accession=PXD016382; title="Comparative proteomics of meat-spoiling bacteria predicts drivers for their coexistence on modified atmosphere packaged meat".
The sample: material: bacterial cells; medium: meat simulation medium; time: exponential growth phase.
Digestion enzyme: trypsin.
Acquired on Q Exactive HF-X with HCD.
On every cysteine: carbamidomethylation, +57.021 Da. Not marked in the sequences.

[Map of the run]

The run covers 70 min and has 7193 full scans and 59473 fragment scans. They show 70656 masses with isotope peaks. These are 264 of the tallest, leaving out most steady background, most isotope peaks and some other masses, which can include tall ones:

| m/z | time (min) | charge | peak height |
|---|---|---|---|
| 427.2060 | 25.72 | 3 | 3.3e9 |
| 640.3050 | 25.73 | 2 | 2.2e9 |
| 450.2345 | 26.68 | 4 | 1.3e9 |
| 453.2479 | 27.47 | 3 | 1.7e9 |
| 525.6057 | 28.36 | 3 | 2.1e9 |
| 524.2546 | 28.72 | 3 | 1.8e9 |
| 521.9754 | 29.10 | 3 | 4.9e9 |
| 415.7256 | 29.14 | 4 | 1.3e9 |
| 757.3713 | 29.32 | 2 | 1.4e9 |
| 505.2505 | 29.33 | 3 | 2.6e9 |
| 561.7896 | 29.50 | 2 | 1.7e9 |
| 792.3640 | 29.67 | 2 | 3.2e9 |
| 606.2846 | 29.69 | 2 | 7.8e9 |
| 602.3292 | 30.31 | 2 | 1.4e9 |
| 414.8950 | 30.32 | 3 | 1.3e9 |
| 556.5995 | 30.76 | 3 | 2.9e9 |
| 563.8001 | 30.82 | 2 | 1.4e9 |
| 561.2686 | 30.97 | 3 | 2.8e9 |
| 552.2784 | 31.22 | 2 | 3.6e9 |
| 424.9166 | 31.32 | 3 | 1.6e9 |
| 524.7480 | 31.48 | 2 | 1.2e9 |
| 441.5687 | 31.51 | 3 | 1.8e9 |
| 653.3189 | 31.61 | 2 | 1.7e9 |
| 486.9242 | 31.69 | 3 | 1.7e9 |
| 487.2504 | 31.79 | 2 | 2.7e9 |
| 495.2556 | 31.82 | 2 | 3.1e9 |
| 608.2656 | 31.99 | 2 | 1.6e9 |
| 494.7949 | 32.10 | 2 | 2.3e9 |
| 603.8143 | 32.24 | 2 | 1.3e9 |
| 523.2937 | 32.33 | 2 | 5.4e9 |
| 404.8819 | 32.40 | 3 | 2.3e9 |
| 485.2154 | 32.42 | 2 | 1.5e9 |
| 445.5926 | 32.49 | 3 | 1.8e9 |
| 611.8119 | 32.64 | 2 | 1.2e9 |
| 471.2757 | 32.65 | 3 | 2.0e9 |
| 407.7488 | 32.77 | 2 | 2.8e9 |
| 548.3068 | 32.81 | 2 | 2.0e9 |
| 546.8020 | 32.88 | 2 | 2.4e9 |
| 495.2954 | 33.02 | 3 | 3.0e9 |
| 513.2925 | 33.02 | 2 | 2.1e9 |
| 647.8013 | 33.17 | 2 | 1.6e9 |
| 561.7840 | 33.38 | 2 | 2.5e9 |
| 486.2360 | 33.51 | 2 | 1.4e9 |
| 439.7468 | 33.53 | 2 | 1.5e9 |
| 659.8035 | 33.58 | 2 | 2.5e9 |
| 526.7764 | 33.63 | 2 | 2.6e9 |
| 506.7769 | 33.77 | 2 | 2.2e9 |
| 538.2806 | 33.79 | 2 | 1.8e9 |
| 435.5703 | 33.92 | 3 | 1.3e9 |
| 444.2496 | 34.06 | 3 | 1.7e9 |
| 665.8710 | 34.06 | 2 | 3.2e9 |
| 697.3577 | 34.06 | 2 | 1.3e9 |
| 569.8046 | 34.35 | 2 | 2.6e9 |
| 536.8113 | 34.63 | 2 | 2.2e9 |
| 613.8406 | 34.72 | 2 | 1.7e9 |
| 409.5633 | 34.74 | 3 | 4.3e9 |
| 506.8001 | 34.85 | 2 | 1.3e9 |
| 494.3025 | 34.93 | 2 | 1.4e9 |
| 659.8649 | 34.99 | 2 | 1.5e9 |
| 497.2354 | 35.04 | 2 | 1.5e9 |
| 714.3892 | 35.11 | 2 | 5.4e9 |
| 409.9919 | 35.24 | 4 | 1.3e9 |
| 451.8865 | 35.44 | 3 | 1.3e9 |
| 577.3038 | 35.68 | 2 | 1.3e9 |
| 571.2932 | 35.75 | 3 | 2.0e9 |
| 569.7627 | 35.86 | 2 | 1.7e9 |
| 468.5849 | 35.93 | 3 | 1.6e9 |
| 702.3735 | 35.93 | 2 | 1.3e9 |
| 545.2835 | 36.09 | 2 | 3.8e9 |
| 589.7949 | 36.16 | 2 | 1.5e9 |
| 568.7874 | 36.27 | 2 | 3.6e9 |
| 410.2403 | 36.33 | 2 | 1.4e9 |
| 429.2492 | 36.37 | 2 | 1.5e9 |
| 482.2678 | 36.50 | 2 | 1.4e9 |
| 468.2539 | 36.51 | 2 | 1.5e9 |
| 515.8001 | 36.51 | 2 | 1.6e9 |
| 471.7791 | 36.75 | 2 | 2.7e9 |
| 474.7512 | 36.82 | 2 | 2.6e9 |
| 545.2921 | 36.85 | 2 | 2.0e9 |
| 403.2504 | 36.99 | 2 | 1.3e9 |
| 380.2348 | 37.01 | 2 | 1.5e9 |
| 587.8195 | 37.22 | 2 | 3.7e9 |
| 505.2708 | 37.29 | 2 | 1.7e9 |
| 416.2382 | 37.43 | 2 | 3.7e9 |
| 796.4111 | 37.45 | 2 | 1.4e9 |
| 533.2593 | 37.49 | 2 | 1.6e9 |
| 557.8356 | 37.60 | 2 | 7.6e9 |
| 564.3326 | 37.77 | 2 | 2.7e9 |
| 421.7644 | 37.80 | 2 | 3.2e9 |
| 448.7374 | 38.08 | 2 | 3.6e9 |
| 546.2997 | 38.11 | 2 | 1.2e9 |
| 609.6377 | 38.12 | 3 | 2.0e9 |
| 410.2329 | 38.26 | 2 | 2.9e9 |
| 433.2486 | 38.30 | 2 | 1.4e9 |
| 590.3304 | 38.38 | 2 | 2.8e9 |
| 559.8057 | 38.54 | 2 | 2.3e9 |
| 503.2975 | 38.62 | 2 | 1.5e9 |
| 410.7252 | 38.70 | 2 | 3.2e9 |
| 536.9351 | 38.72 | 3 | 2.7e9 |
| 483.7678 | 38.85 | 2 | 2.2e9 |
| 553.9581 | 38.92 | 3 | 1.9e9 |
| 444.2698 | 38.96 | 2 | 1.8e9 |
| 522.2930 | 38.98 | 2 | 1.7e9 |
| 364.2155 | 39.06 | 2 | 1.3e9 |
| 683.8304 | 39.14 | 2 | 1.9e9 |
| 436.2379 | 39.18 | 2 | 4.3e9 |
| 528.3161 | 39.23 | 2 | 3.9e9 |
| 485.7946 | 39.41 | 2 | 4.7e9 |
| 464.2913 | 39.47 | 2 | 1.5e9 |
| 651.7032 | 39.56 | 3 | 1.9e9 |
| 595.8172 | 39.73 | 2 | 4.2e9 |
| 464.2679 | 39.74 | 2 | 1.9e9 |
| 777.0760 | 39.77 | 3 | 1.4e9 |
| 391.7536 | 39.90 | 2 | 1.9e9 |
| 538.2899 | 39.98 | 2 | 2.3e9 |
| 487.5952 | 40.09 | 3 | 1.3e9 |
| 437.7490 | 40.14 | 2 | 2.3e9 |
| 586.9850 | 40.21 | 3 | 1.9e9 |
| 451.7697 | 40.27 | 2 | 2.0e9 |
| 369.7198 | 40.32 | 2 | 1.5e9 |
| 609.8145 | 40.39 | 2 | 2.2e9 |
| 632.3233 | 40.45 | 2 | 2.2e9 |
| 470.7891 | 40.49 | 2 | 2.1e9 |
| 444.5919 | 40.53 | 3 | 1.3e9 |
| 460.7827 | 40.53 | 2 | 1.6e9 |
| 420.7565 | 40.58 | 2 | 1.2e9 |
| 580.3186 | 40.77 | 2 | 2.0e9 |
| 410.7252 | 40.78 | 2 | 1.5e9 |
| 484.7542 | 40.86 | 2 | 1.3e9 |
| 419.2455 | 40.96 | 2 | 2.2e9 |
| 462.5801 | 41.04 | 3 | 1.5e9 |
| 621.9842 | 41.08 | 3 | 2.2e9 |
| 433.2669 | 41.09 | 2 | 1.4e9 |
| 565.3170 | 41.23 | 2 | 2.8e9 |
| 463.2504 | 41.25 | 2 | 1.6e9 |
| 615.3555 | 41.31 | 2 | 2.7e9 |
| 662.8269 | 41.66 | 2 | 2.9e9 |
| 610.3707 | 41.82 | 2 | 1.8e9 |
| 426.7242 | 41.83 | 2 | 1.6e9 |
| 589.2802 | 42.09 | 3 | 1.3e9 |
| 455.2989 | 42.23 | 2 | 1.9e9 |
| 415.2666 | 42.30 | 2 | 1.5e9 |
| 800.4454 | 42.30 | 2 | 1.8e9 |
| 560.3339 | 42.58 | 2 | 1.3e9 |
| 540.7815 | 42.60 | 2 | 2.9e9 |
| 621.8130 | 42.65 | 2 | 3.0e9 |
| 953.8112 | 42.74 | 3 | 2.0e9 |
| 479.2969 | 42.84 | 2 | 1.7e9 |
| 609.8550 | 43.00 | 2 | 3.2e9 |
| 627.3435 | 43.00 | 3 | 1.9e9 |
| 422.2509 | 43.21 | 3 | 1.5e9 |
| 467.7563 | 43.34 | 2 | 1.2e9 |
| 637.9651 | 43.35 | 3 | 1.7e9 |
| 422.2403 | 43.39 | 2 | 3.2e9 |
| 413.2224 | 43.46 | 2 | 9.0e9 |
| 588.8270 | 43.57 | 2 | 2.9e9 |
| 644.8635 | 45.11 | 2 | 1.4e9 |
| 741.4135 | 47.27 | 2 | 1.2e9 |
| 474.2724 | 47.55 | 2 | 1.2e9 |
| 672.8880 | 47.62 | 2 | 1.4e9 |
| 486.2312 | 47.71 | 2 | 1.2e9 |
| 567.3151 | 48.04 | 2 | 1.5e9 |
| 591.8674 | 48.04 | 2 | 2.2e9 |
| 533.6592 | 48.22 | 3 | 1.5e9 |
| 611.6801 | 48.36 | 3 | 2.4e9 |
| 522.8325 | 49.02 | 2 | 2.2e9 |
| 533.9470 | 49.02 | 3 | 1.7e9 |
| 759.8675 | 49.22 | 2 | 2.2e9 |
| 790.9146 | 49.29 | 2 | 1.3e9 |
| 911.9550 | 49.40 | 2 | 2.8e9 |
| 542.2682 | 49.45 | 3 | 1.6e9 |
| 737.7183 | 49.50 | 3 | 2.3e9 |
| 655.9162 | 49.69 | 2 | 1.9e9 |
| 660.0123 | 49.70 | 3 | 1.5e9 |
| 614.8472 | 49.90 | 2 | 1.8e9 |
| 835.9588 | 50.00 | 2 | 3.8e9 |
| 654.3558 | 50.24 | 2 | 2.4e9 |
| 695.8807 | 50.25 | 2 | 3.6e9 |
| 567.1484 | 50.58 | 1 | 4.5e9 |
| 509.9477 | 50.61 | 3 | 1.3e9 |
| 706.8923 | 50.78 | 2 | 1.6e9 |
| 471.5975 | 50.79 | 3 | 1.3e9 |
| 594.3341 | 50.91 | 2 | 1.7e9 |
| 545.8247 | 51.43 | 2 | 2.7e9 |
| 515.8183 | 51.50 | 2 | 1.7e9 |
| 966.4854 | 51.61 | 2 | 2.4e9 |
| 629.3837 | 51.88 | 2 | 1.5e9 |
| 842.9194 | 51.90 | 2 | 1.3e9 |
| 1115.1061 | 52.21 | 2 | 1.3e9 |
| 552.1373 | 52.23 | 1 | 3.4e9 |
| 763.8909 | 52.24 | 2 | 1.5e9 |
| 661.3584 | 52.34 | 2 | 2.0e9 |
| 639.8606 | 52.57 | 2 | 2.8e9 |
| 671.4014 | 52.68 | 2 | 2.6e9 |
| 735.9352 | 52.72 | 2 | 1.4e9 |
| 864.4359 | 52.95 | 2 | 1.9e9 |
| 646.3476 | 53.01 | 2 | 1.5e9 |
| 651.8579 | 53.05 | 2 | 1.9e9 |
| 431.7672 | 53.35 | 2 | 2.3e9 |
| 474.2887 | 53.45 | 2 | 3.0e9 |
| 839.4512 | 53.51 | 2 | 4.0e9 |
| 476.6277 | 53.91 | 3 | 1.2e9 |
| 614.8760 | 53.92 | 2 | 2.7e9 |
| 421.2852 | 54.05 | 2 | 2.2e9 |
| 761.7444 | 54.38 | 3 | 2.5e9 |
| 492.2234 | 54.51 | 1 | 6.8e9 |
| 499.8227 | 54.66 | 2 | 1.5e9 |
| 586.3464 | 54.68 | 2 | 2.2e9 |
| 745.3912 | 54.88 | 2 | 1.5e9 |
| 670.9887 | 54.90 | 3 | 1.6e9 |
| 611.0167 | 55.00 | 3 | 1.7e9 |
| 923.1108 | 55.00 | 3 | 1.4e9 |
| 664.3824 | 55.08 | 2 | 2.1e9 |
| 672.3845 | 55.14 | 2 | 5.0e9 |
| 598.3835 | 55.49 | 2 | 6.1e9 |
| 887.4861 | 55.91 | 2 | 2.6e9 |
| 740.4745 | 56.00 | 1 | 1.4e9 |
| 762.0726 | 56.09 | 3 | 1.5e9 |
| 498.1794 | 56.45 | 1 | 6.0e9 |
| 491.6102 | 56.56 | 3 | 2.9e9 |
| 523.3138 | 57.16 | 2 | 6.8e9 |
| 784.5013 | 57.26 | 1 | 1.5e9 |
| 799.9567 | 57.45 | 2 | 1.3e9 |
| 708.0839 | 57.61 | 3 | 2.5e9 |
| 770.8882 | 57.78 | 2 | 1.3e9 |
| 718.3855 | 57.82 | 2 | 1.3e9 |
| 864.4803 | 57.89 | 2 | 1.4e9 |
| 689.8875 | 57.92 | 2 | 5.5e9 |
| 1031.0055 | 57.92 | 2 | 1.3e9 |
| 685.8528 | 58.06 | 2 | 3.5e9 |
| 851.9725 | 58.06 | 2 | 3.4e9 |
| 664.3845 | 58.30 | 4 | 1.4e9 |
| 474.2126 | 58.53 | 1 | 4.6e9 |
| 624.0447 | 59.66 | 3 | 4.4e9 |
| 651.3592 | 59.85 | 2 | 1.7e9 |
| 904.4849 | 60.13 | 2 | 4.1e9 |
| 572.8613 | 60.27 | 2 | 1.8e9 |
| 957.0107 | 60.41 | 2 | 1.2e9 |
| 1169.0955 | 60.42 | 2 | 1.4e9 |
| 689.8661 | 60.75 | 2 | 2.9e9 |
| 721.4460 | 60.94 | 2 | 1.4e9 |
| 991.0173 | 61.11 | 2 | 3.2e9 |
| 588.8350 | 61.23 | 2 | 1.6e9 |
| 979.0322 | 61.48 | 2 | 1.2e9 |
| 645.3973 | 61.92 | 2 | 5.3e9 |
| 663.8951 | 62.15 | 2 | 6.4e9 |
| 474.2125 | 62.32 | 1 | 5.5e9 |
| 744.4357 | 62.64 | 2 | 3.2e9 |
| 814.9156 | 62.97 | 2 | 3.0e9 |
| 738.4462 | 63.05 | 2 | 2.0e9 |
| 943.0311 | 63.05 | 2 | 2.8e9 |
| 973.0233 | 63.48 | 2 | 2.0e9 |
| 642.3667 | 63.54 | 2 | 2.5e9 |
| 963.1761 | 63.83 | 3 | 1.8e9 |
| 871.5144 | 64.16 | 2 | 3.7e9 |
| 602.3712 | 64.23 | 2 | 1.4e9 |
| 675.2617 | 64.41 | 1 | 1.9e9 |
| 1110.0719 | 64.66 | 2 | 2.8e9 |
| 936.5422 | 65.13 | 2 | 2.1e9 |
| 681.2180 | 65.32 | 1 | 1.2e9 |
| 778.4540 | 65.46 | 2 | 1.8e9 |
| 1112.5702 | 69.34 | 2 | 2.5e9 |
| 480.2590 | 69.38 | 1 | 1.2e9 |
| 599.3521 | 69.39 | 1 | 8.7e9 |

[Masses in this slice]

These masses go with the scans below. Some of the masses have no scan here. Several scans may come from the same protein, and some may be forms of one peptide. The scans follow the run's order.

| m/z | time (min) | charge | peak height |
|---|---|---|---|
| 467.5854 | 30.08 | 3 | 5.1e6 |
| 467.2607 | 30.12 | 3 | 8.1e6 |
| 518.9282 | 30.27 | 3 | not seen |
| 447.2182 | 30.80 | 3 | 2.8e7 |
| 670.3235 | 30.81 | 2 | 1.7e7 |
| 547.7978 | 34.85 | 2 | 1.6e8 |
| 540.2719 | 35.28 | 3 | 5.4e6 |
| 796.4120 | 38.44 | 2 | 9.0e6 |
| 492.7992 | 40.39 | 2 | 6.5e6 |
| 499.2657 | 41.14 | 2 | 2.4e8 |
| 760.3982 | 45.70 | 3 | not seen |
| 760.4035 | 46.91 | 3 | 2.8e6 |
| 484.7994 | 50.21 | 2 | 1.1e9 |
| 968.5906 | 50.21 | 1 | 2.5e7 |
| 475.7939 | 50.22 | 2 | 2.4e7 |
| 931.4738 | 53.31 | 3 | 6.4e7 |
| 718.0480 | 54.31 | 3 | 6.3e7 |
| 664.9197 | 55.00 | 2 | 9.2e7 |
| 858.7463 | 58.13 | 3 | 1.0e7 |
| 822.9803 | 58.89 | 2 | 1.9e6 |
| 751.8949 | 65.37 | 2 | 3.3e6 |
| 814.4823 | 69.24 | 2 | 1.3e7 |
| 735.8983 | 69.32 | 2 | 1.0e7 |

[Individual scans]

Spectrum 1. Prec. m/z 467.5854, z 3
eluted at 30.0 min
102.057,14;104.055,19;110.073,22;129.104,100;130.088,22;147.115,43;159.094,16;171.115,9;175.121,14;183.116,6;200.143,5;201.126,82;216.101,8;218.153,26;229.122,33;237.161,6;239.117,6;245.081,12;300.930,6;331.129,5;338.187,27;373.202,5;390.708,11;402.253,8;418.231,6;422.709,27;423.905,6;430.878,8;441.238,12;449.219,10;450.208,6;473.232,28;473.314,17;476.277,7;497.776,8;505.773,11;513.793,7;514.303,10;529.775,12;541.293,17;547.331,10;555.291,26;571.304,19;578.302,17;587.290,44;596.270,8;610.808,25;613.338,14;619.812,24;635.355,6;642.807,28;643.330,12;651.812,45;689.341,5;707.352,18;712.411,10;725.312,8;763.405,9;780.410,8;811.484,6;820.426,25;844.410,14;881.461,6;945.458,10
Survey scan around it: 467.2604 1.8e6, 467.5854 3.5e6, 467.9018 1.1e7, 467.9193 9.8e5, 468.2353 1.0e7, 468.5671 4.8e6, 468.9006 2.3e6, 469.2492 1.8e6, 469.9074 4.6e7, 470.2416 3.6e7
ID: MKN(deam)SQVVHSIEK (confidence 98%)
Protein: Transcriptional repressor (CKN69_02030, A0A2R7ZYY6)
Ion assignments:
mz,ion
102.057,imm(E)
104.055,imm(M)
110.073,imm(H)
129.104,y1-H2O
130.088,y1-NH3
147.115,y1
423.905,y11+++
476.277,y4
513.793,y9++
571.304,y10++
613.338,y5
635.355,y11++
689.341,b6
712.411,y6
811.484,y7

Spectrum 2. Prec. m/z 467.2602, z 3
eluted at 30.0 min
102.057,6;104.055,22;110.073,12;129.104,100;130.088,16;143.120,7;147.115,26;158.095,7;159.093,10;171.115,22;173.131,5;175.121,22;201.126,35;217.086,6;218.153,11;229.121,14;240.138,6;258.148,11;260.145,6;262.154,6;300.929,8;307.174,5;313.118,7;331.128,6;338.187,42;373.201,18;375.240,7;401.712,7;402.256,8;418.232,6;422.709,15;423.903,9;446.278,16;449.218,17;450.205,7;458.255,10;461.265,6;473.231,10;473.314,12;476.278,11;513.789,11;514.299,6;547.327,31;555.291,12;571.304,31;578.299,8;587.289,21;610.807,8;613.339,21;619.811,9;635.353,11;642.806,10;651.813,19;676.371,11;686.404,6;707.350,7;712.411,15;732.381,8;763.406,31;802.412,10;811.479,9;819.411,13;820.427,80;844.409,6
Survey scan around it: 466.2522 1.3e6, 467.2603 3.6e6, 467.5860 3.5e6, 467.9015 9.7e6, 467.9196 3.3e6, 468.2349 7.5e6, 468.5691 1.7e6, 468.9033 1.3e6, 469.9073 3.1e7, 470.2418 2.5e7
Compared with scan 1, this peptide measures about 0.98 Da lighter. The peaks in common include scan 1's y1, y4, y5, y6, y7 and y9++.
ID: MKNSQVVHSIEK (confidence 90%)
Protein: Transcriptional repressor (CKN69_02030, A0A2R7ZYY6)
Ion assignments:
mz,ion
102.057,imm(E)
104.055,imm(M)
110.073,imm(H)
129.104,y1-H2O
130.088,y1-NH3
147.115,y1
258.148,y2-H2O
260.145,b2
307.174,y5++
461.265,y8-H2O++
476.278,y4
513.789,y9++
613.339,y5
712.411,y6
811.479,y7

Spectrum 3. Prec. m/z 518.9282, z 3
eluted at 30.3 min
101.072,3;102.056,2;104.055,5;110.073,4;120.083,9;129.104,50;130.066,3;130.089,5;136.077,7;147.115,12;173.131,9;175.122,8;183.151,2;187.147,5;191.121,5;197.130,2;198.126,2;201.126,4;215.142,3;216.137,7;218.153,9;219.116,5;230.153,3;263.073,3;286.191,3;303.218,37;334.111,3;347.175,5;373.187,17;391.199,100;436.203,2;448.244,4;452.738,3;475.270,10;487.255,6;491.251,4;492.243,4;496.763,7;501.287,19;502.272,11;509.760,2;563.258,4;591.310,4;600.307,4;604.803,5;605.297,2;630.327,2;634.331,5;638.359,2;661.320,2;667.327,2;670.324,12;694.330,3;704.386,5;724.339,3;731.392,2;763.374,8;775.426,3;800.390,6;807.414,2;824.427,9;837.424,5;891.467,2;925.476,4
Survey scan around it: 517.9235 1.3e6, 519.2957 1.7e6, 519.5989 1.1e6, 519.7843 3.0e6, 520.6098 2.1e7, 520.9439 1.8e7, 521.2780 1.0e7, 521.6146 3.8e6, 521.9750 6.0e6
ID: SKMTDTKEWTEAK (confidence 99%)
Protein: 5'-methylthioadenosine/S-adenosylhomocysteine nucleosidase (mtnN, A0A2R8A188)
Ion assignments:
mz,ion
102.056,imm(E)
104.055,imm(M)
129.104,y1-H2O
130.089,y1-NH3
147.115,y1
198.126,b2-H2O
201.126,y2-NH3
216.137,b2
218.153,y2
373.187,y6-H2O++
448.244,y4
496.763,y8++
563.258,b5
604.803,y10++
634.331,y5
661.320,y11-H2O++
670.324,y11++
763.374,y6
891.467,y7

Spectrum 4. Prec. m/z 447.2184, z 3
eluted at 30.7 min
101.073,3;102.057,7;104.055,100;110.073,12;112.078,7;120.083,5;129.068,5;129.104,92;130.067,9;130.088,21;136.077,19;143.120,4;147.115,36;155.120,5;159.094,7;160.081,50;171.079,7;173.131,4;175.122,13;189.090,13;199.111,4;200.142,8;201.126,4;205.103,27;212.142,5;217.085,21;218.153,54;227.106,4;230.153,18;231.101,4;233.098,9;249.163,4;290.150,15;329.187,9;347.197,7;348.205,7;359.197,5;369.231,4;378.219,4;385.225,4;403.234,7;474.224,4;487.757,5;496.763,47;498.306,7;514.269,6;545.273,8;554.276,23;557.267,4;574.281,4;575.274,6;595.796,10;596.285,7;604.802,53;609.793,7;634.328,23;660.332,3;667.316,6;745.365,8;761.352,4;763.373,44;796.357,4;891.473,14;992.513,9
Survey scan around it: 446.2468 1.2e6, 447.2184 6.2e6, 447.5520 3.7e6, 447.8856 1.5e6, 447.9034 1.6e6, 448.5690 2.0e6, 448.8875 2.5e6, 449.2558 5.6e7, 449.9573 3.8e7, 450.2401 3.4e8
Against scan 3, this peptide measures about 215.13 Da lighter. The peaks in common include that scan's y1, y2, y5, y6, y7, y8++ and y10++.
ID: MTDTKEWTEAK (confidence 99%)
Protein: 5'-methylthioadenosine/S-adenosylhomocysteine nucleosidase (mtnN, A0A2R8A188)
Ion assignments:
mz,ion
102.057,imm(E)
104.055,imm(M)
129.104,y1-H2O
130.088,y1-NH3
147.115,y1
159.094,imm(W)
189.090,int(TD-CO)
200.142,y2-H2O
201.126,y2-NH3
205.103,a2
212.142,int(TK-H2O)
217.085,int(TD)
218.153,y2
230.153,int(TK)
231.101,int(TE)
233.098,b2
329.187,y3-H2O
347.197,y3
359.197,int(TKE)
474.224,int(DTKE)
487.757,y8-H2O++
496.763,y8++
545.273,y9-H2O++
554.276,y9++
595.796,y10-H2O++
596.285,y10-NH3++
604.802,y10++
634.328,y5
745.365,y6-H2O
763.373,y6
891.473,y7
992.513,y8

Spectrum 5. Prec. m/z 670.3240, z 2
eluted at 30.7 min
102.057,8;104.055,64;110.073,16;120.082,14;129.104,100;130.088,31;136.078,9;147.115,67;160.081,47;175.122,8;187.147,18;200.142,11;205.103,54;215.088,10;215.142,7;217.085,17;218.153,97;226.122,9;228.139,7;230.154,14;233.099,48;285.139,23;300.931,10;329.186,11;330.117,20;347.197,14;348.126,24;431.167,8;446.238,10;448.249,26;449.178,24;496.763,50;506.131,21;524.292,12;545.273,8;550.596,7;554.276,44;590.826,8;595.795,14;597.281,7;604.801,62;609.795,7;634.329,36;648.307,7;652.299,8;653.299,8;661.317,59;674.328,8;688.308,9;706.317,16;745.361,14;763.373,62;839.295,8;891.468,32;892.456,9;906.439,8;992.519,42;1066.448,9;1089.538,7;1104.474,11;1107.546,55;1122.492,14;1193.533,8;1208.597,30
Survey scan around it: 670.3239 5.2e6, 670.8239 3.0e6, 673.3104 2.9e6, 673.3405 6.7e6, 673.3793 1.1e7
Same neutral mass as scan 4, at another charge and at about the same time. Recurring here: that scan's y3, y5, y6, y7, y8, y8++, y9++ and y10++.
ID: MTDTKEWTEAK (confidence 99%)
Protein: 5'-methylthioadenosine/S-adenosylhomocysteine nucleosidase (mtnN, A0A2R8A188)
Ion assignments:
mz,ion
102.057,imm(E)
104.055,imm(M)
129.104,y1-H2O
130.088,y1-NH3
147.115,y1
200.142,y2-H2O
205.103,a2
215.088,b2-H2O
217.085,int(TD)
218.153,y2
230.154,int(TK)
233.099,b2
329.186,y3-H2O
330.117,b3-H2O
347.197,y3
348.126,b3
431.167,b4-H2O
446.238,y7++
448.249,y4
449.178,b4
496.763,y8++
545.273,y9-H2O++
554.276,y9++
595.795,y10-H2O++
604.801,y10++
634.329,y5
661.317,prec-H2O++
688.308,b6-H2O
706.317,b6
745.361,y6-H2O
763.373,y6
891.468,y7
992.519,y8
1089.538,y9-H2O
1104.474,b9-H2O
1107.546,y9
1122.492,b9
1193.533,b10
1208.597,y10

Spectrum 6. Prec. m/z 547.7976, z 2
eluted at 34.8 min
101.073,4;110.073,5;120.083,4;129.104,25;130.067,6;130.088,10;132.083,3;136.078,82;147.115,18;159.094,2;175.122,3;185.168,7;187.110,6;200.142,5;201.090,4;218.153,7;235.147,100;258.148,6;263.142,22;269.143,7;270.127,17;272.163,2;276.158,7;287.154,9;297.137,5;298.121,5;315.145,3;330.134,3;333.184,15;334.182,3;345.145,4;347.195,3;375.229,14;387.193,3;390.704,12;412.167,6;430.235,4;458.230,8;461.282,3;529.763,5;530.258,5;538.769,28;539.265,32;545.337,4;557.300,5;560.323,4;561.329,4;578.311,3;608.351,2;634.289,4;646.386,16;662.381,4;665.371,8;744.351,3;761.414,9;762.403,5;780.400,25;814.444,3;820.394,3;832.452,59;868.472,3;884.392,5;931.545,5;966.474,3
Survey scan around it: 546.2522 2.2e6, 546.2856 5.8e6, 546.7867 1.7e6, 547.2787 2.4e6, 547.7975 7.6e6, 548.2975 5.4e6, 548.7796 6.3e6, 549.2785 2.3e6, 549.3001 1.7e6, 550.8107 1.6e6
ID: YVADTGIVEK (confidence 99%)
Protein: 5'-methylthioadenosine/S-adenosylhomocysteine nucleosidase (mtnN, A0A2R8A188)
Ion assignments:
mz,ion
129.104,y1-H2O
130.088,y1-NH3
136.078,imm(Y)
147.115,y1
235.147,a2
258.148,y2-H2O
263.142,b2
272.163,int(TGI)
276.158,y2
334.182,b3
345.145,int(ADTG)
375.229,y3
387.193,int(VADT)
545.337,y5
646.386,y6
761.414,y7
814.444,y8-H2O
832.452,y8

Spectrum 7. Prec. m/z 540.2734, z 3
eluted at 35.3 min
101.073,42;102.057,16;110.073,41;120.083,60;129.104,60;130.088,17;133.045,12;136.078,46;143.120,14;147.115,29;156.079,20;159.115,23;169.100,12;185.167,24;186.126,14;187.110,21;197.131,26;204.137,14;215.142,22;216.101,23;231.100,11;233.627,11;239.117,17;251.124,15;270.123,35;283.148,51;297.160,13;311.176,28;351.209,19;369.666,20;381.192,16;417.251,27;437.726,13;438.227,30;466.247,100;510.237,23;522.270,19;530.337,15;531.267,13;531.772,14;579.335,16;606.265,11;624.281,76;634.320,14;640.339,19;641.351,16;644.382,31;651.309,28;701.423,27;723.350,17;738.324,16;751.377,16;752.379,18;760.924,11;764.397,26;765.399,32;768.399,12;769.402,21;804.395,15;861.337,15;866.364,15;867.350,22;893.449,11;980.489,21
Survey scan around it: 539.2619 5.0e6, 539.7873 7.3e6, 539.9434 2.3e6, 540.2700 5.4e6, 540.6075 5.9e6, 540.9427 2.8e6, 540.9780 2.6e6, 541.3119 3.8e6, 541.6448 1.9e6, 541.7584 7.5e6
ID: HTAAENVSTEIPVNH (confidence 99%)
Protein: Transcriptional repressor (CKN69_02030, A0A2R7ZYY6)
Ion assignments:
mz,ion
102.057,imm(E)
110.073,imm(H)
156.079,y1
233.627,y4++
239.117,b2
270.123,y2
311.176,int(PVN)
381.192,b4
466.247,y4
510.237,b5
579.335,y5
606.265,b6-H2O
624.281,b6
723.350,b7

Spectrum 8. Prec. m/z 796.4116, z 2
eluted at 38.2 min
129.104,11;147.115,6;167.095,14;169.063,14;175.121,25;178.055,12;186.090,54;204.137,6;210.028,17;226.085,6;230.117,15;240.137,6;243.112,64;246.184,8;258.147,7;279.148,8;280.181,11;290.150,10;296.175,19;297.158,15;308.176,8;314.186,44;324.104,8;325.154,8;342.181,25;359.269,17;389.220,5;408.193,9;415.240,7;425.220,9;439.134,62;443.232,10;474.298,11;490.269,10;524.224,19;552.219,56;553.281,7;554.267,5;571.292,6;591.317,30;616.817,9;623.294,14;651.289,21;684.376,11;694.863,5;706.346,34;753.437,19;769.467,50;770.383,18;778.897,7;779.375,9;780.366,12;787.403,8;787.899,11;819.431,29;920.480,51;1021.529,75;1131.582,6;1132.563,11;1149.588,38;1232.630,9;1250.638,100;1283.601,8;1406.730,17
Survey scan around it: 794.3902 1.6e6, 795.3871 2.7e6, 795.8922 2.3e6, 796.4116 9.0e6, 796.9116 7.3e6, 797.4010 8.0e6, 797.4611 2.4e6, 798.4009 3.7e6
ID: GQGVTQTTLDTTVDR (confidence 99%)
Protein: Aldehyde-alcohol dehydrogenase (CKN69_12380, A0A2R8A1J6)
Ion assignments:
mz,ion
169.063,b2-NH3
175.121,y1
186.090,b2
226.085,b3-NH3
230.117,int(TQ)
240.137,int(GVT-H2O)
243.112,b3
258.147,int(GVT)
290.150,y2
314.186,a4
325.154,b4-NH3
342.181,b4
389.220,y3
425.220,b5-H2O
443.232,b5
490.269,y4
553.281,b6-H2O
554.267,b6-NH3
571.292,b6
591.317,y5
616.817,y11-H2O++
694.863,y13-H2O++
706.346,y6
787.403,prec-H2O++
787.899,prec-NH3++
819.431,y7
920.480,y8
1021.529,y9
1131.582,y10-H2O
1132.563,y10-NH3
1149.588,y10
1232.630,y11-H2O
1250.638,y11
1406.730,y13

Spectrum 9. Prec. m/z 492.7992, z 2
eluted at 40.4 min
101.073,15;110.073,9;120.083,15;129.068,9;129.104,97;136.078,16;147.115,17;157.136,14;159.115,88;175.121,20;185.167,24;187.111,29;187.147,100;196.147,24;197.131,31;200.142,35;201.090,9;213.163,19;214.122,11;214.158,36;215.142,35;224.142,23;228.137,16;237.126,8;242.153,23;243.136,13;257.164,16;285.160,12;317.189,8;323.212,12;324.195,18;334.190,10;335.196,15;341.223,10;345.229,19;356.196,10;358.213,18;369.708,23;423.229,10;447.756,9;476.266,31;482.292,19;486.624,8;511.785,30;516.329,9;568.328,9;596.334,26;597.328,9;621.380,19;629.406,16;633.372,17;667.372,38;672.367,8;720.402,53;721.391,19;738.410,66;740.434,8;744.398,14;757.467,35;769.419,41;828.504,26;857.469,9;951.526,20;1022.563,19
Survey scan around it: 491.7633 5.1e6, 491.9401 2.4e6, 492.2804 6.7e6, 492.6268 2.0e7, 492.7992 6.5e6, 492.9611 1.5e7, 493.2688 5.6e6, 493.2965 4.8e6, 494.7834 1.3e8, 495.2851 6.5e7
ID: LNLLDLQR (confidence 35%)
Protein: MurR/RpiR family transcriptional regulator (RAK27_01590, A0AAW9K0N9), if the peptide is right
Ion assignments:
mz,ion
175.121,y1
200.142,a2
228.137,b2
323.212,b3-H2O
324.195,b3-NH3
341.223,b3
740.434,y6-NH3
757.467,y6

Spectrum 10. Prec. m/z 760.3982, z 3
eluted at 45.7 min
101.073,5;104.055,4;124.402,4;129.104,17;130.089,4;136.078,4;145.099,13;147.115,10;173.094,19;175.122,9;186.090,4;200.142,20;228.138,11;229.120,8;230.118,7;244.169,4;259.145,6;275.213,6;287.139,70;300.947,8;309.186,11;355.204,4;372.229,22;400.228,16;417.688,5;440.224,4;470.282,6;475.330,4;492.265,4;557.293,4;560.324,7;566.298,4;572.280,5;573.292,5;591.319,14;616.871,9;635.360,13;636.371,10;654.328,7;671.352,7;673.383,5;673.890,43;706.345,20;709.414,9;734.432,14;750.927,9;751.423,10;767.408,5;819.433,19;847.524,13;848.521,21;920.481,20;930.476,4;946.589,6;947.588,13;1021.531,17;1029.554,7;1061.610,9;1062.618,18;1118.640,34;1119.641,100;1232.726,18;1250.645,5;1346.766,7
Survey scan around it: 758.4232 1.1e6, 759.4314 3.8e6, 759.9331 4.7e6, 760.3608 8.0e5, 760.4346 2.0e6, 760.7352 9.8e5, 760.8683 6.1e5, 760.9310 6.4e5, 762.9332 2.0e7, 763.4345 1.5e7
Compared with scan 8, the neutral mass is about 687.36 Da heavier. The peaks in common include that scan's y1, y5, y6, y7, y8, y9 and y11. Moved by the same mass: scan 8's b4 to 1029.554 (b10 here).
ID: IDMSLKGQGVTQTTLDTTVDR (confidence 90%)
Protein: Aldehyde-alcohol dehydrogenase (CKN69_12380, A0A2R8A1J6)
Ion assignments:
mz,ion
101.073,imm(Q)
104.055,imm(M)
175.122,y1
229.120,b2
557.293,b11-NH3++
566.298,y10-H2O++
591.319,y5
671.352,b6-NH3
706.345,y6
819.433,y7
920.481,y8
1021.531,y9
1029.554,b10
1250.645,y11

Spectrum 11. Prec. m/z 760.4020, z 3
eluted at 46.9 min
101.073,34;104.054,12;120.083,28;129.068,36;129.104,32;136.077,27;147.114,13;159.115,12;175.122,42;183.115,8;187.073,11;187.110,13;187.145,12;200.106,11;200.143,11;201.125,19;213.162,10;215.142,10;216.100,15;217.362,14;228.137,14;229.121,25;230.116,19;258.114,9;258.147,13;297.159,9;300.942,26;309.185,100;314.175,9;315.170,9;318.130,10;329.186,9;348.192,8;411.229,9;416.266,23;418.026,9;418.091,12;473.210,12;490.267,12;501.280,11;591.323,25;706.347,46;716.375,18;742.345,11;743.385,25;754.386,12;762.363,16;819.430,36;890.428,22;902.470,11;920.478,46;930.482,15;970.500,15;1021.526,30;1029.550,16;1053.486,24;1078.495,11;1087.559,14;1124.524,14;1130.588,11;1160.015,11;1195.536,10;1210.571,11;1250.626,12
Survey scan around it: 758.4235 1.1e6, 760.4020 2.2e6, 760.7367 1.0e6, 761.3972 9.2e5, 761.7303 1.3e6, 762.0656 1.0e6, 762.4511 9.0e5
Same precursor as scan 10. Recurring here: that scan's b2, b10, y1, y6, y7, y8, y9 and y11.
ID: IDMSLKGQGVTQTTLDTTVDR (confidence 99%)
Protein: Aldehyde-alcohol dehydrogenase (CKN69_12380, A0A2R8A1J6)
Ion assignments:
mz,ion
101.073,imm(Q)
104.054,imm(M)
175.122,y1
201.125,a2
229.121,b2
258.147,int(GVT)
318.130,int(DTT)
329.186,int(VTQ)
490.267,y4
706.347,y6
819.430,y7
902.470,y8-H2O
920.478,y8
930.482,b9
1021.526,y9
1029.550,b10
1250.626,y11

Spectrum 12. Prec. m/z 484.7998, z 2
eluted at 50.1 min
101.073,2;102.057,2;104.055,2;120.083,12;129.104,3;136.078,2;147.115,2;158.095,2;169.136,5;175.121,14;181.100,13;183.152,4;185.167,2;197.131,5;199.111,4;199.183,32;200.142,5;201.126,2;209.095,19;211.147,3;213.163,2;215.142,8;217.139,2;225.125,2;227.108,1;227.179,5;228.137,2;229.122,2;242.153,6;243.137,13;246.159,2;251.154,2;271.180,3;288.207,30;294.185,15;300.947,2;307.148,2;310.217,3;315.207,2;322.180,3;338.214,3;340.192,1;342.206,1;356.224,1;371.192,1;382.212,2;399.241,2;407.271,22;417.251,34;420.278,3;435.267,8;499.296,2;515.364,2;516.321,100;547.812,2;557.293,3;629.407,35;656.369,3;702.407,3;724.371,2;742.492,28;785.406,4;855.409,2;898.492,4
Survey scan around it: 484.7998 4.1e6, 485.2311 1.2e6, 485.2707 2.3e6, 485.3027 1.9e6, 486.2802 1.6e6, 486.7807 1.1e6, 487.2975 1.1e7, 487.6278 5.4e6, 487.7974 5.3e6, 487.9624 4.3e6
ID: EPLIVELR (confidence 99%)
Protein: Aldehyde-alcohol dehydrogenase (CKN69_12380, A0A2R8A1J6)
Ion assignments:
mz,ion
102.057,a1
158.095,y1-NH3
175.121,y1
183.152,int(PL-CO)
185.167,int(IV-CO)
199.111,a2
199.183,int(LI-CO)
201.126,int(VE-CO)
209.095,b2-H2O
211.147,int(PL)
213.163,int(IV)
215.142,int(EL-CO)
225.125,int(EL-H2O)
227.108,b2
227.179,int(LI)
229.122,int(VE)
243.137,int(EL)
271.180,y2-NH3
288.207,y2
315.207,y5++
322.180,b3-H2O
340.192,b3
342.206,int(IVE)
399.241,y3-H2O
417.251,y3
420.278,y7++
435.267,b4-H2O
499.296,y4-NH3
516.321,y4
629.407,y5
742.492,y6

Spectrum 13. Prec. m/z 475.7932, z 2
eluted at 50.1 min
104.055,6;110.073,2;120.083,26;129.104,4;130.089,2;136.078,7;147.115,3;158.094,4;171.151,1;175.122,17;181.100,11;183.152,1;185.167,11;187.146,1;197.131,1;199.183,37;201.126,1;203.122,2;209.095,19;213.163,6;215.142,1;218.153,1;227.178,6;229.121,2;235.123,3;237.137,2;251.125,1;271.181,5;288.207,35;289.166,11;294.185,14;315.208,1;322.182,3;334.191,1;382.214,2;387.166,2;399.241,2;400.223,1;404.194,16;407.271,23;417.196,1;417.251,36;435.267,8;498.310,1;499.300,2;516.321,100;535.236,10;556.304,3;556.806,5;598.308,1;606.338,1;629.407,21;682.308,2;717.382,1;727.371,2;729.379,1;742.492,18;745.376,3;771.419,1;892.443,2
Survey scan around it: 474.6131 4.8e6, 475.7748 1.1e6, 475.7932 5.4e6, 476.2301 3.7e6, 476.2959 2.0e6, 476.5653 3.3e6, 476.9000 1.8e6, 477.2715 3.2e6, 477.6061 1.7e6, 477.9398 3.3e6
Against scan 12, the neutral mass is about 18.01 Da lighter. The peaks in common include scan 12's y1, y2, y3, y4, y5, y5++ and y6. Moved by the same mass: scan 12's b2 to 209.095, b3 to 322.182.
ID: (pyro)-EPLIVELR (confidence 75%)
Protein: Aldehyde-alcohol dehydrogenase (CKN69_12380, A0A2R8A1J6), if the peptide is right
Ion assignments:
mz,ion
158.094,y1-NH3
175.122,y1
181.100,a2
185.167,int(IV-CO)
199.183,int(LI-CO)
201.126,int(VE-CO)
209.095,b2
213.163,int(IV)
227.178,int(LI)
229.121,int(VE)
271.181,y2-NH3
288.207,y2
294.185,a3
315.208,y5++
322.182,b3
399.241,y3-H2O
400.223,y3-NH3
407.271,a4
417.251,y3
435.267,b4
498.310,y4-H2O
499.300,y4-NH3
516.321,y4
629.407,y5
742.492,y6

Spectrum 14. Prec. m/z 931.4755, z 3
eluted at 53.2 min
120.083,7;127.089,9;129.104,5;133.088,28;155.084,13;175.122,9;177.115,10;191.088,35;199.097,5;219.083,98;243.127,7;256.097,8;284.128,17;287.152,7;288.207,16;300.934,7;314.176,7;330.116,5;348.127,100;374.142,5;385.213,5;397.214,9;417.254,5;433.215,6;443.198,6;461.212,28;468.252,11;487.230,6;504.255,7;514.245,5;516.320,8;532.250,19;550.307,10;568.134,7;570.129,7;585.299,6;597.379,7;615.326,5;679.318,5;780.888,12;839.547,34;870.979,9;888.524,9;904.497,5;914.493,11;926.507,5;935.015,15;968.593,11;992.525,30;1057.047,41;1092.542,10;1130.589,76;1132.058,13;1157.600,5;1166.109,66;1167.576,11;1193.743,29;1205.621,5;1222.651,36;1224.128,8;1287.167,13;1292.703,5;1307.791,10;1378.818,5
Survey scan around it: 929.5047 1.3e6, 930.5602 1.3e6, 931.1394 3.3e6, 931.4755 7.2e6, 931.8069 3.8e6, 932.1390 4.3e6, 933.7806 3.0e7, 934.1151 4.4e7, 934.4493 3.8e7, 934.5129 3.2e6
ID: M(ox)AELAFEDQCTTANPKEPLIVELR isolated at M+1 (confidence 99%)
Protein: Aldehyde-alcohol dehydrogenase (CKN69_12380, A0A2R8A1J6)
Ion assignments:
mz,ion
120.083,imm(F)
155.084,b2-CH4SO
175.122,y1
191.088,a2
219.083,b2
284.128,b3-CH4SO
288.207,y2
314.176,int(AEL)
330.116,b3-H2O
348.127,b3
385.213,int(AELA)
397.214,b4-CH4SO
417.254,y3
433.215,a4
443.198,b4-H2O
461.212,b4
468.252,b5-CH4SO
504.255,a5
514.245,b5-H2O
516.320,y4
532.250,b5
597.379,y10++
615.326,b6-CH4SO
679.318,b6
839.547,y7
870.979,y15++
926.507,y16-NH3++
935.015,y16++
968.593,y8
992.525,y17++
1057.047,y18++
1130.589,y19++
1157.600,y20-NH3++
1166.109,y20++
1193.743,y10
1222.651,y21++
1287.167,y22++
1307.791,y11
1378.818,y12

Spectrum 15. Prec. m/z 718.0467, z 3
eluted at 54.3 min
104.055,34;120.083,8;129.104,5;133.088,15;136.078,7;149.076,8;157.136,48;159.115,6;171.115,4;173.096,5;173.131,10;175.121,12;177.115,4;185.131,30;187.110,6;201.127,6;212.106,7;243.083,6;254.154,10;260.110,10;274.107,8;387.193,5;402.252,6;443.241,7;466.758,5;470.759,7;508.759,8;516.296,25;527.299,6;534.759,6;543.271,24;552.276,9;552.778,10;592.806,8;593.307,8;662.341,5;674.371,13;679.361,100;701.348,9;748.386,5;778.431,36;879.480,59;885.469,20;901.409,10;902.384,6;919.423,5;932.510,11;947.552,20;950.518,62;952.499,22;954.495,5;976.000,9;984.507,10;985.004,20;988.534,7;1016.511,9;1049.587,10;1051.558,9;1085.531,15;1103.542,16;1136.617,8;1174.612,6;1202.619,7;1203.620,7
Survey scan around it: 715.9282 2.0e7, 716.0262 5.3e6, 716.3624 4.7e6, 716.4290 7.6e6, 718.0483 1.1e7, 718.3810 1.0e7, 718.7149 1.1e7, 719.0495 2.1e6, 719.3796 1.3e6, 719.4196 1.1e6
ID: ALADRFPNMSVATVYNNLR (confidence 99%)
Protein: Transcriptional repressor (CKN69_02030, A0A2R7ZYY6)
Ion assignments:
mz,ion
104.055,imm(M)
120.083,imm(F)
136.078,imm(Y)
157.136,a2
159.115,int(SV-CO)
171.115,int(VA)
173.096,int(AT)
173.131,int(TV-CO)
175.121,y1
185.131,b2
187.110,int(SV)
201.127,int(TV)
212.106,int(PN)
402.252,y3
443.241,b8++
466.758,y8-H2O++
508.759,b9++
516.296,y4
527.299,b5
543.271,b10-H2O++
552.276,b10++
552.778,b10++ M+1
592.806,b11-H2O++
593.307,b11-H2O++ M+1
674.371,b6
679.361,y5
778.431,y6
879.480,y7
885.469,b8
932.510,y8-H2O
950.518,y8
976.000,y17-NH3++
984.507,y17++
985.004,y17++ M+1
1016.511,b9
1049.587,y9
1085.531,b10-H2O
1103.542,b10
1136.617,y10
1174.612,a11
1202.619,b11
1203.620,b11 M+1

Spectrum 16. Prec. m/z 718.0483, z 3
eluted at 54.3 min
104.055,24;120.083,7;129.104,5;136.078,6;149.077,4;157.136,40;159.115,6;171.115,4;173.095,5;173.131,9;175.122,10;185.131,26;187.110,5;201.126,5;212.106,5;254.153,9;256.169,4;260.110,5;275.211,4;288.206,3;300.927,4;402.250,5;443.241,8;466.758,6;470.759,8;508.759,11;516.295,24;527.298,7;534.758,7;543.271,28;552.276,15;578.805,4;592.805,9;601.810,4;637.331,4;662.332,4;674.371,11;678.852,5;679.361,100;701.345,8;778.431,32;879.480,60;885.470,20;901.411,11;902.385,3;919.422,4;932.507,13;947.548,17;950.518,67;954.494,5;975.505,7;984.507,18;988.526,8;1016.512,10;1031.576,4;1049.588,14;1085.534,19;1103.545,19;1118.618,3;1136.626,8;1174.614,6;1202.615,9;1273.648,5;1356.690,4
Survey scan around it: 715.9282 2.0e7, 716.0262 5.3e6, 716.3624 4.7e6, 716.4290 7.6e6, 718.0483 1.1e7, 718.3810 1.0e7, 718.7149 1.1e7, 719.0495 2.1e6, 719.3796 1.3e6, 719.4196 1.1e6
The same precursor as scan 15 and at about the same time. Shared peaks include scan 15's y4, y5, y6, y7, y8, y9, y10 and y17++.
ID: ALADRFPNMSVATVYNNLR (confidence 99%)
Protein: Transcriptional repressor (CKN69_02030, A0A2R7ZYY6)
Ion assignments:
mz,ion
104.055,imm(M)
120.083,imm(F)
136.078,imm(Y)
157.136,a2
159.115,int(SV-CO)
171.115,int(VA)
173.095,int(AT)
173.131,int(TV-CO)
175.122,y1
185.131,b2
187.110,int(SV)
201.126,int(TV)
212.106,int(PN)
256.169,b3
288.206,y2
402.250,y3
443.241,b8++
466.758,y8-H2O++
508.759,b9++
516.295,y4
527.298,b5
543.271,b10-H2O++
552.276,b10++
592.805,b11-H2O++
601.810,b11++
637.331,b12++
662.332,y5-NH3
674.371,b6
678.852,b13-H2O++
679.361,y5
778.431,y6
879.480,y7
885.470,b8
932.507,y8-H2O
950.518,y8
975.505,y17-H2O++
984.507,y17++
1016.512,b9
1031.576,y9-H2O
1049.588,y9
1085.534,b10-H2O
1103.545,b10
1118.618,y10-H2O
1136.626,y10
1174.614,a11
1202.615,b11
1273.648,b12
1356.690,b13-H2O

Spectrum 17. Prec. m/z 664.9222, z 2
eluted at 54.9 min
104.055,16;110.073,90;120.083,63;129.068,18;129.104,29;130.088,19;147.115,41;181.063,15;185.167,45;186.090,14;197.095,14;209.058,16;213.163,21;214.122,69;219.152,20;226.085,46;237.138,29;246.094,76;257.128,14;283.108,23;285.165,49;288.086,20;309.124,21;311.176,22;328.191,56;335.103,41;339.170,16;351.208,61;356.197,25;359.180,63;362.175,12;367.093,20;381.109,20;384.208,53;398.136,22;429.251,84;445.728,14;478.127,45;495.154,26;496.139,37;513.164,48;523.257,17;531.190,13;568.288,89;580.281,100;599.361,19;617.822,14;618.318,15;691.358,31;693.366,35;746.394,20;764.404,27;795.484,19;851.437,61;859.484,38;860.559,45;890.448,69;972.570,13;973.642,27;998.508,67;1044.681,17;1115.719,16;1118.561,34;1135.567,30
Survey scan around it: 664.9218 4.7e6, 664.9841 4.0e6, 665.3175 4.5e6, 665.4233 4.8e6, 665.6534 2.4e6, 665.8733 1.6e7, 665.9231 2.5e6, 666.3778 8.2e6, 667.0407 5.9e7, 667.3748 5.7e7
ID: VNAAITTTLLLAK (confidence 90%)
Protein: 5'-methylthioadenosine/S-adenosylhomocysteine nucleosidase (mtnN, A0A2R8A188)
Ion assignments:
mz,ion
129.104,y1-H2O
130.088,y1-NH3
147.115,y1
197.095,b2-NH3
214.122,b2
339.170,b4-NH3
356.197,b4
860.559,y8
973.642,y9
1044.681,y10
1115.719,y11
Likely co-fragmented peptide: MNLILM(ox)GLPGAGK (2+, m/z 665.88): b2 246.094, b3 359.180, y5 429.251, y7 599.361, y8 746.394, y9 859.484, y10 972.570

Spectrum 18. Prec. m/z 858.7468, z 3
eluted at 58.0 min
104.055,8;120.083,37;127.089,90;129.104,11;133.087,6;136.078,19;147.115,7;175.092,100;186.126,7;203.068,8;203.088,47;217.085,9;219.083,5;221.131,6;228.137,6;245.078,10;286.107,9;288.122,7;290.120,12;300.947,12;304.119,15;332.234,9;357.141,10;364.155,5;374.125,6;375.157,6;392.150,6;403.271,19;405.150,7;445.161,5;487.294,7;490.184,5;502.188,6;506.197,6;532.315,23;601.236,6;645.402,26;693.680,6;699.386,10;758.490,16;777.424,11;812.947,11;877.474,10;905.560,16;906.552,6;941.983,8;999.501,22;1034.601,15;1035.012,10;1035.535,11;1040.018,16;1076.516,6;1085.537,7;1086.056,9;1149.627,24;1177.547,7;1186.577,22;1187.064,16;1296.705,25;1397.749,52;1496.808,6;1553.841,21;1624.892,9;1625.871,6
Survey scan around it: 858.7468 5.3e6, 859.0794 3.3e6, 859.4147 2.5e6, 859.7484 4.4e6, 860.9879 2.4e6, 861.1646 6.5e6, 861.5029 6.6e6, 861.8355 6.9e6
ID: AMSDTADEEAGVTFDEFIIEAGKK (confidence 99%)
Protein: 5'-methylthioadenosine/S-adenosylhomocysteine nucleosidase (mtnN, A0A2R8A188)
Ion assignments:
mz,ion
104.055,imm(M)
120.083,imm(F)
129.104,y1-H2O
147.115,y1
175.092,a2
186.126,int(GK)
203.068,int(SD)
203.088,b2
217.085,int(DT)
219.083,int(MS)
228.137,int(AGV)
245.078,int(DE)
286.107,int(SDT-H2O)
288.122,int(DTA)
290.120,b3
304.119,int(SDT)
332.234,y3
364.155,int(TFD)
374.125,int(DEE)
375.157,int(SDTA)
392.150,int(FDE)
403.271,y4
405.150,b4
445.161,int(ADEE)
506.197,b5
532.315,y5
645.402,y6
699.386,y12++
758.490,y7
777.424,y14++
812.947,y15++
877.474,y16++
905.560,y8
941.983,y17++
999.501,y18++
1034.601,y9
1035.012,y19++
1085.537,y20++
1149.627,y10
1186.577,y22++
1296.705,y11
1397.749,y12
1496.808,y13
1553.841,y14
1624.892,y15

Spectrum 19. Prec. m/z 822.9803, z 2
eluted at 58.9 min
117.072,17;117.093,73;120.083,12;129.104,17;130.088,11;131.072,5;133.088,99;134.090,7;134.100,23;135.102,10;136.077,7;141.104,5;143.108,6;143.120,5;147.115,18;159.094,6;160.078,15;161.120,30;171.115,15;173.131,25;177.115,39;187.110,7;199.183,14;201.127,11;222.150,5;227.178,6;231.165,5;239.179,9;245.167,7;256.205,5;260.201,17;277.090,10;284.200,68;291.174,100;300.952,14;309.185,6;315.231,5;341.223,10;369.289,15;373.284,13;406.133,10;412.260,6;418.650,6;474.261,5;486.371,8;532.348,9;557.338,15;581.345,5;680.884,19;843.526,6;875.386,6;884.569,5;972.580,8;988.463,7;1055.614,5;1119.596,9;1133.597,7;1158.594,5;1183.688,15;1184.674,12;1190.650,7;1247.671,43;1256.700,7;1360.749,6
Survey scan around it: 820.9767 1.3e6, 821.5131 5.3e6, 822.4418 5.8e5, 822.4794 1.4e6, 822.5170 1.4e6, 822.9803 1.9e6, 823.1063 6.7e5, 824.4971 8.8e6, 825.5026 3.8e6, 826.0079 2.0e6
ID: IGIIGAM(ox)EEEVILLK isolated at M+1 (confidence 99%)
Protein: 5'-methylthioadenosine/S-adenosylhomocysteine nucleosidase (mtnN, A0A2R8A188)
Ion assignments:
mz,ion
129.104,y1-H2O
130.088,y1-NH3
143.120,a2
147.115,y1
171.115,b2
256.205,a3
260.201,y2
284.200,b3
341.223,int(GIIG)
373.284,y3
406.133,int(M(ox)EE)
486.371,y4
680.884,y12++
843.526,y7
972.580,y8
1055.614,y9-CH4SO
1119.596,y9
1158.594,b11
1190.650,y10
1247.671,y11
1360.749,y12

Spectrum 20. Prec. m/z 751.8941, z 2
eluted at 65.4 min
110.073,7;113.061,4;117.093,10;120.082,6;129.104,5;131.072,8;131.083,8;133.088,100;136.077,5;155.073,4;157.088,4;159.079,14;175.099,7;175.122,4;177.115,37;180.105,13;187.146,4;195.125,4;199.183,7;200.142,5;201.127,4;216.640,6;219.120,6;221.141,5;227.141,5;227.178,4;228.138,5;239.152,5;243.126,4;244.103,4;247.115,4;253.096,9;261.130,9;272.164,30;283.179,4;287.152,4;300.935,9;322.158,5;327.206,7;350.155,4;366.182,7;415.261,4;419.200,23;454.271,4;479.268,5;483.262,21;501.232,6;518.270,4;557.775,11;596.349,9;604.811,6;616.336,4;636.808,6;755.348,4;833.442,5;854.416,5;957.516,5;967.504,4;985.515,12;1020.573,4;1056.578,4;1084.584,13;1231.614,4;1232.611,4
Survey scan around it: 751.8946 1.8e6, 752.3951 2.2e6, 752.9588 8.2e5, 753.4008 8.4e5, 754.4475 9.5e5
ID: SALM(ox)VM(ox)ELIHDLV (confidence 99%)
Protein: 5'-methylthioadenosine/S-adenosylhomocysteine nucleosidase (mtnN, A0A2R8A188)
Ion assignments:
mz,ion
110.073,imm(H)
131.083,a2
159.079,b2
272.164,b3
366.182,int(IHD)
419.200,b4
454.271,b5-CH4SO
479.268,int(LIHD)
483.262,y4
518.270,b5
596.349,y5
636.808,b11++
967.504,y8-H2O
985.515,y8
1084.584,y9
1231.614,y10
1232.611,y10 M+1

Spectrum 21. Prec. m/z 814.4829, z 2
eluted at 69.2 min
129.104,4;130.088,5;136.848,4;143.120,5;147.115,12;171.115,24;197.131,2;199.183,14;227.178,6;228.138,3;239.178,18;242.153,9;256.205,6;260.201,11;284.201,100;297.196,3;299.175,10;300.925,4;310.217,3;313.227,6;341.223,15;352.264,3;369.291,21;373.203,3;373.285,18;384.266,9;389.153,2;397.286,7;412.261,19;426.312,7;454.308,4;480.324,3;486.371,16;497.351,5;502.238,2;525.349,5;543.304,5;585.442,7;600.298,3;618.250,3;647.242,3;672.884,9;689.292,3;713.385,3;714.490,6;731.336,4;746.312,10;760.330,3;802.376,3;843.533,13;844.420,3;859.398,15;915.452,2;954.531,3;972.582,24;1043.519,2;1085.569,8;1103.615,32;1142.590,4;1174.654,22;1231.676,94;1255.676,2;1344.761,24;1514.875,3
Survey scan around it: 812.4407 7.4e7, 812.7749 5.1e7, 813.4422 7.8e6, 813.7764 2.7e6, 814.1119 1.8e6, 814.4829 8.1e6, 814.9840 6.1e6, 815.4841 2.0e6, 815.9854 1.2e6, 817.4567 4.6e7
ID: IGIIGAMEEEVILLK (confidence 99%)
Protein: 5'-methylthioadenosine/S-adenosylhomocysteine nucleosidase (mtnN, A0A2R8A188)
Ion assignments:
mz,ion
129.104,y1-H2O
130.088,y1-NH3
143.120,a2
147.115,y1
171.115,b2
199.183,int(II-CO)
227.178,int(II)
242.153,int(IGA)
256.205,a3
260.201,y2
284.201,b3
341.223,int(GIIG)
369.291,a4
373.285,y3
389.153,int(GAME)
397.286,b4
426.312,a5
454.308,b5
486.371,y4
497.351,a6
525.349,b6
543.304,y9-H2O++
585.442,y5
672.884,y12++
714.490,y6
843.533,y7
972.582,y8
1043.519,b10
1103.615,y9
1142.590,b11
1174.654,y10
1231.676,y11
1255.676,b12
1344.761,y12
1514.875,y14

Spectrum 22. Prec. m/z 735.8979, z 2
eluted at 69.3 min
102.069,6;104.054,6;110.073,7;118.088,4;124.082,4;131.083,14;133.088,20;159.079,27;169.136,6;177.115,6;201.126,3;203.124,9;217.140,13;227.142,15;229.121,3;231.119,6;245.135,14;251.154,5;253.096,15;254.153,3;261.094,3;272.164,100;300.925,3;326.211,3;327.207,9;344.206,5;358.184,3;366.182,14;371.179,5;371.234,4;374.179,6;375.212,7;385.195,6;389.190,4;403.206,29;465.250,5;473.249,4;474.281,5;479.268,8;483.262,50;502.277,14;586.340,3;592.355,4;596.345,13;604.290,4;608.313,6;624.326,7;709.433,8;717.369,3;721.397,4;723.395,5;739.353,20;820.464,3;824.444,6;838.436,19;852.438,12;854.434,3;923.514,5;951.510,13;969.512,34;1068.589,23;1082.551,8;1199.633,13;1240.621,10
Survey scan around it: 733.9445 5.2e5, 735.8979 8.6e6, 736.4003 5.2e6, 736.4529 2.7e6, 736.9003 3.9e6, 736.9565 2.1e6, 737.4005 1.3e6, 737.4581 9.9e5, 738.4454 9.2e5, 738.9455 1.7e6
Against scan 20, the neutral mass is about 31.99 Da lighter. Recurring here: scan 20's b2, b3, y4 and y5. Moved by the same mass: scan 20's y10 to 1199.633.
ID: SALMVMELIHDLV (confidence 99%)
Protein: 5'-methylthioadenosine/S-adenosylhomocysteine nucleosidase (mtnN, A0A2R8A188)
Ion assignments:
mz,ion
104.054,imm(M)
110.073,imm(H)
118.088,y1
131.083,a2
159.079,b2
201.126,int(DL-CO)
203.124,int(MV-CO)
217.140,int(LM-CO)
229.121,int(DL)
231.119,int(MV)
245.135,int(LM)
251.154,int(IH)
253.096,int(HD)
254.153,b3-H2O
261.094,int(ME)
272.164,b3
344.206,int(LMV)
366.182,int(IHD)
374.179,int(MEL)
375.212,a4
385.195,b4-H2O
403.206,b4
465.250,y4-H2O
473.249,int(VMEL)
474.281,a5
479.268,int(LIHD)
483.262,y4
502.277,b5
596.345,y5
709.433,y6
820.464,y7-H2O
951.510,y8-H2O
969.512,y8
1068.589,y9
1199.633,y10
1240.621,b11

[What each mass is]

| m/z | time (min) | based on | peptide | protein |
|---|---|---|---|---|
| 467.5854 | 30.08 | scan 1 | MKN(deam)SQVVHSIEK | Transcriptional repressor (A0A2R7ZYY6) |
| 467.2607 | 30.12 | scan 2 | MKNSQVVHSIEK | Transcriptional repressor (A0A2R7ZYY6) |
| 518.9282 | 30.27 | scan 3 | SKMTDTKEWTEAK | mtnN |
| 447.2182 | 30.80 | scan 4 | MTDTKEWTEAK | mtnN |
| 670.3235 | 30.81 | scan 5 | MTDTKEWTEAK | mtnN |
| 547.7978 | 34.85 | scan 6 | YVADTGIVEK | mtnN |
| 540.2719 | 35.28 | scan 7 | HTAAENVSTEIPVNH | Transcriptional repressor (A0A2R7ZYY6) |
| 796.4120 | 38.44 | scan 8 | GQGVTQTTLDTTVDR | Aldehyde-alcohol dehydrogenase (A0A2R8A1J6) |
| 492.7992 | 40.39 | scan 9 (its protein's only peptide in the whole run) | LNLLDLQR (only a guess) | MurR/RpiR family transcriptional regulator (A0AAW9K0N9), if the peptide is right (rests on one peptide) |
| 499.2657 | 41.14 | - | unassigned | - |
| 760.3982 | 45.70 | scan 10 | IDMSLKGQGVTQTTLDTTVDR | Aldehyde-alcohol dehydrogenase (A0A2R8A1J6) |
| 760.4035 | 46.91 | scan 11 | IDMSLKGQGVTQTTLDTTVDR | Aldehyde-alcohol dehydrogenase (A0A2R8A1J6) |
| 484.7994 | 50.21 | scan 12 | EPLIVELR | Aldehyde-alcohol dehydrogenase (A0A2R8A1J6) |
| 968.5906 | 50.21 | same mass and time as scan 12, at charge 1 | EPLIVELR | Aldehyde-alcohol dehydrogenase (A0A2R8A1J6) |
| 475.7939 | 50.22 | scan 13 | (pyro)-EPLIVELR (uncertain) | Aldehyde-alcohol dehydrogenase (A0A2R8A1J6), if the peptide is right |
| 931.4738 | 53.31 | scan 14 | M(ox)AELAFEDQCTTANPKEPLIVELR isolated at M+1 | Aldehyde-alcohol dehydrogenase (A0A2R8A1J6) |
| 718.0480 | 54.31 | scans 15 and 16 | ALADRFPNMSVATVYNNLR | Transcriptional repressor (A0A2R7ZYY6) |
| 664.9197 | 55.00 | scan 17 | VNAAITTTLLLAK | mtnN |
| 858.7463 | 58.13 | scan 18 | AMSDTADEEAGVTFDEFIIEAGKK | mtnN |
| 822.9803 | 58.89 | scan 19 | IGIIGAM(ox)EEEVILLK isolated at M+1 | mtnN |
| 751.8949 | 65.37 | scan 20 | SALM(ox)VM(ox)ELIHDLV | mtnN |
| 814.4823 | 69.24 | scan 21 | IGIIGAMEEEVILLK | mtnN |
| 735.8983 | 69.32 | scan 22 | SALMVMELIHDLV | mtnN |

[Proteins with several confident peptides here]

- Scans 1, 2, 7, 15 and 16: 3 peptides of Transcriptional repressor (CKN69_02030, A0A2R7ZYY6). These scans cover residues 1-12, 46-64 and 143-157 of its 157 residues.
- Scans 3, 4, 5, 6, 17, 18, 19, 20, 21 and 22: 7 peptides of 5'-methylthioadenosine/S-adenosylhomocysteine nucleosidase (mtnN, A0A2R8A188). These scans cover residues 3-30, 53-65, 119-128 and 194-230 of its 230 residues.
- Scans 8, 10, 11, 12 and 14: 4 peptides of Aldehyde-alcohol dehydrogenase (CKN69_12380, A0A2R8A1J6). These scans cover residues 813-857 of its 867 residues. Scan 13 may belong here too.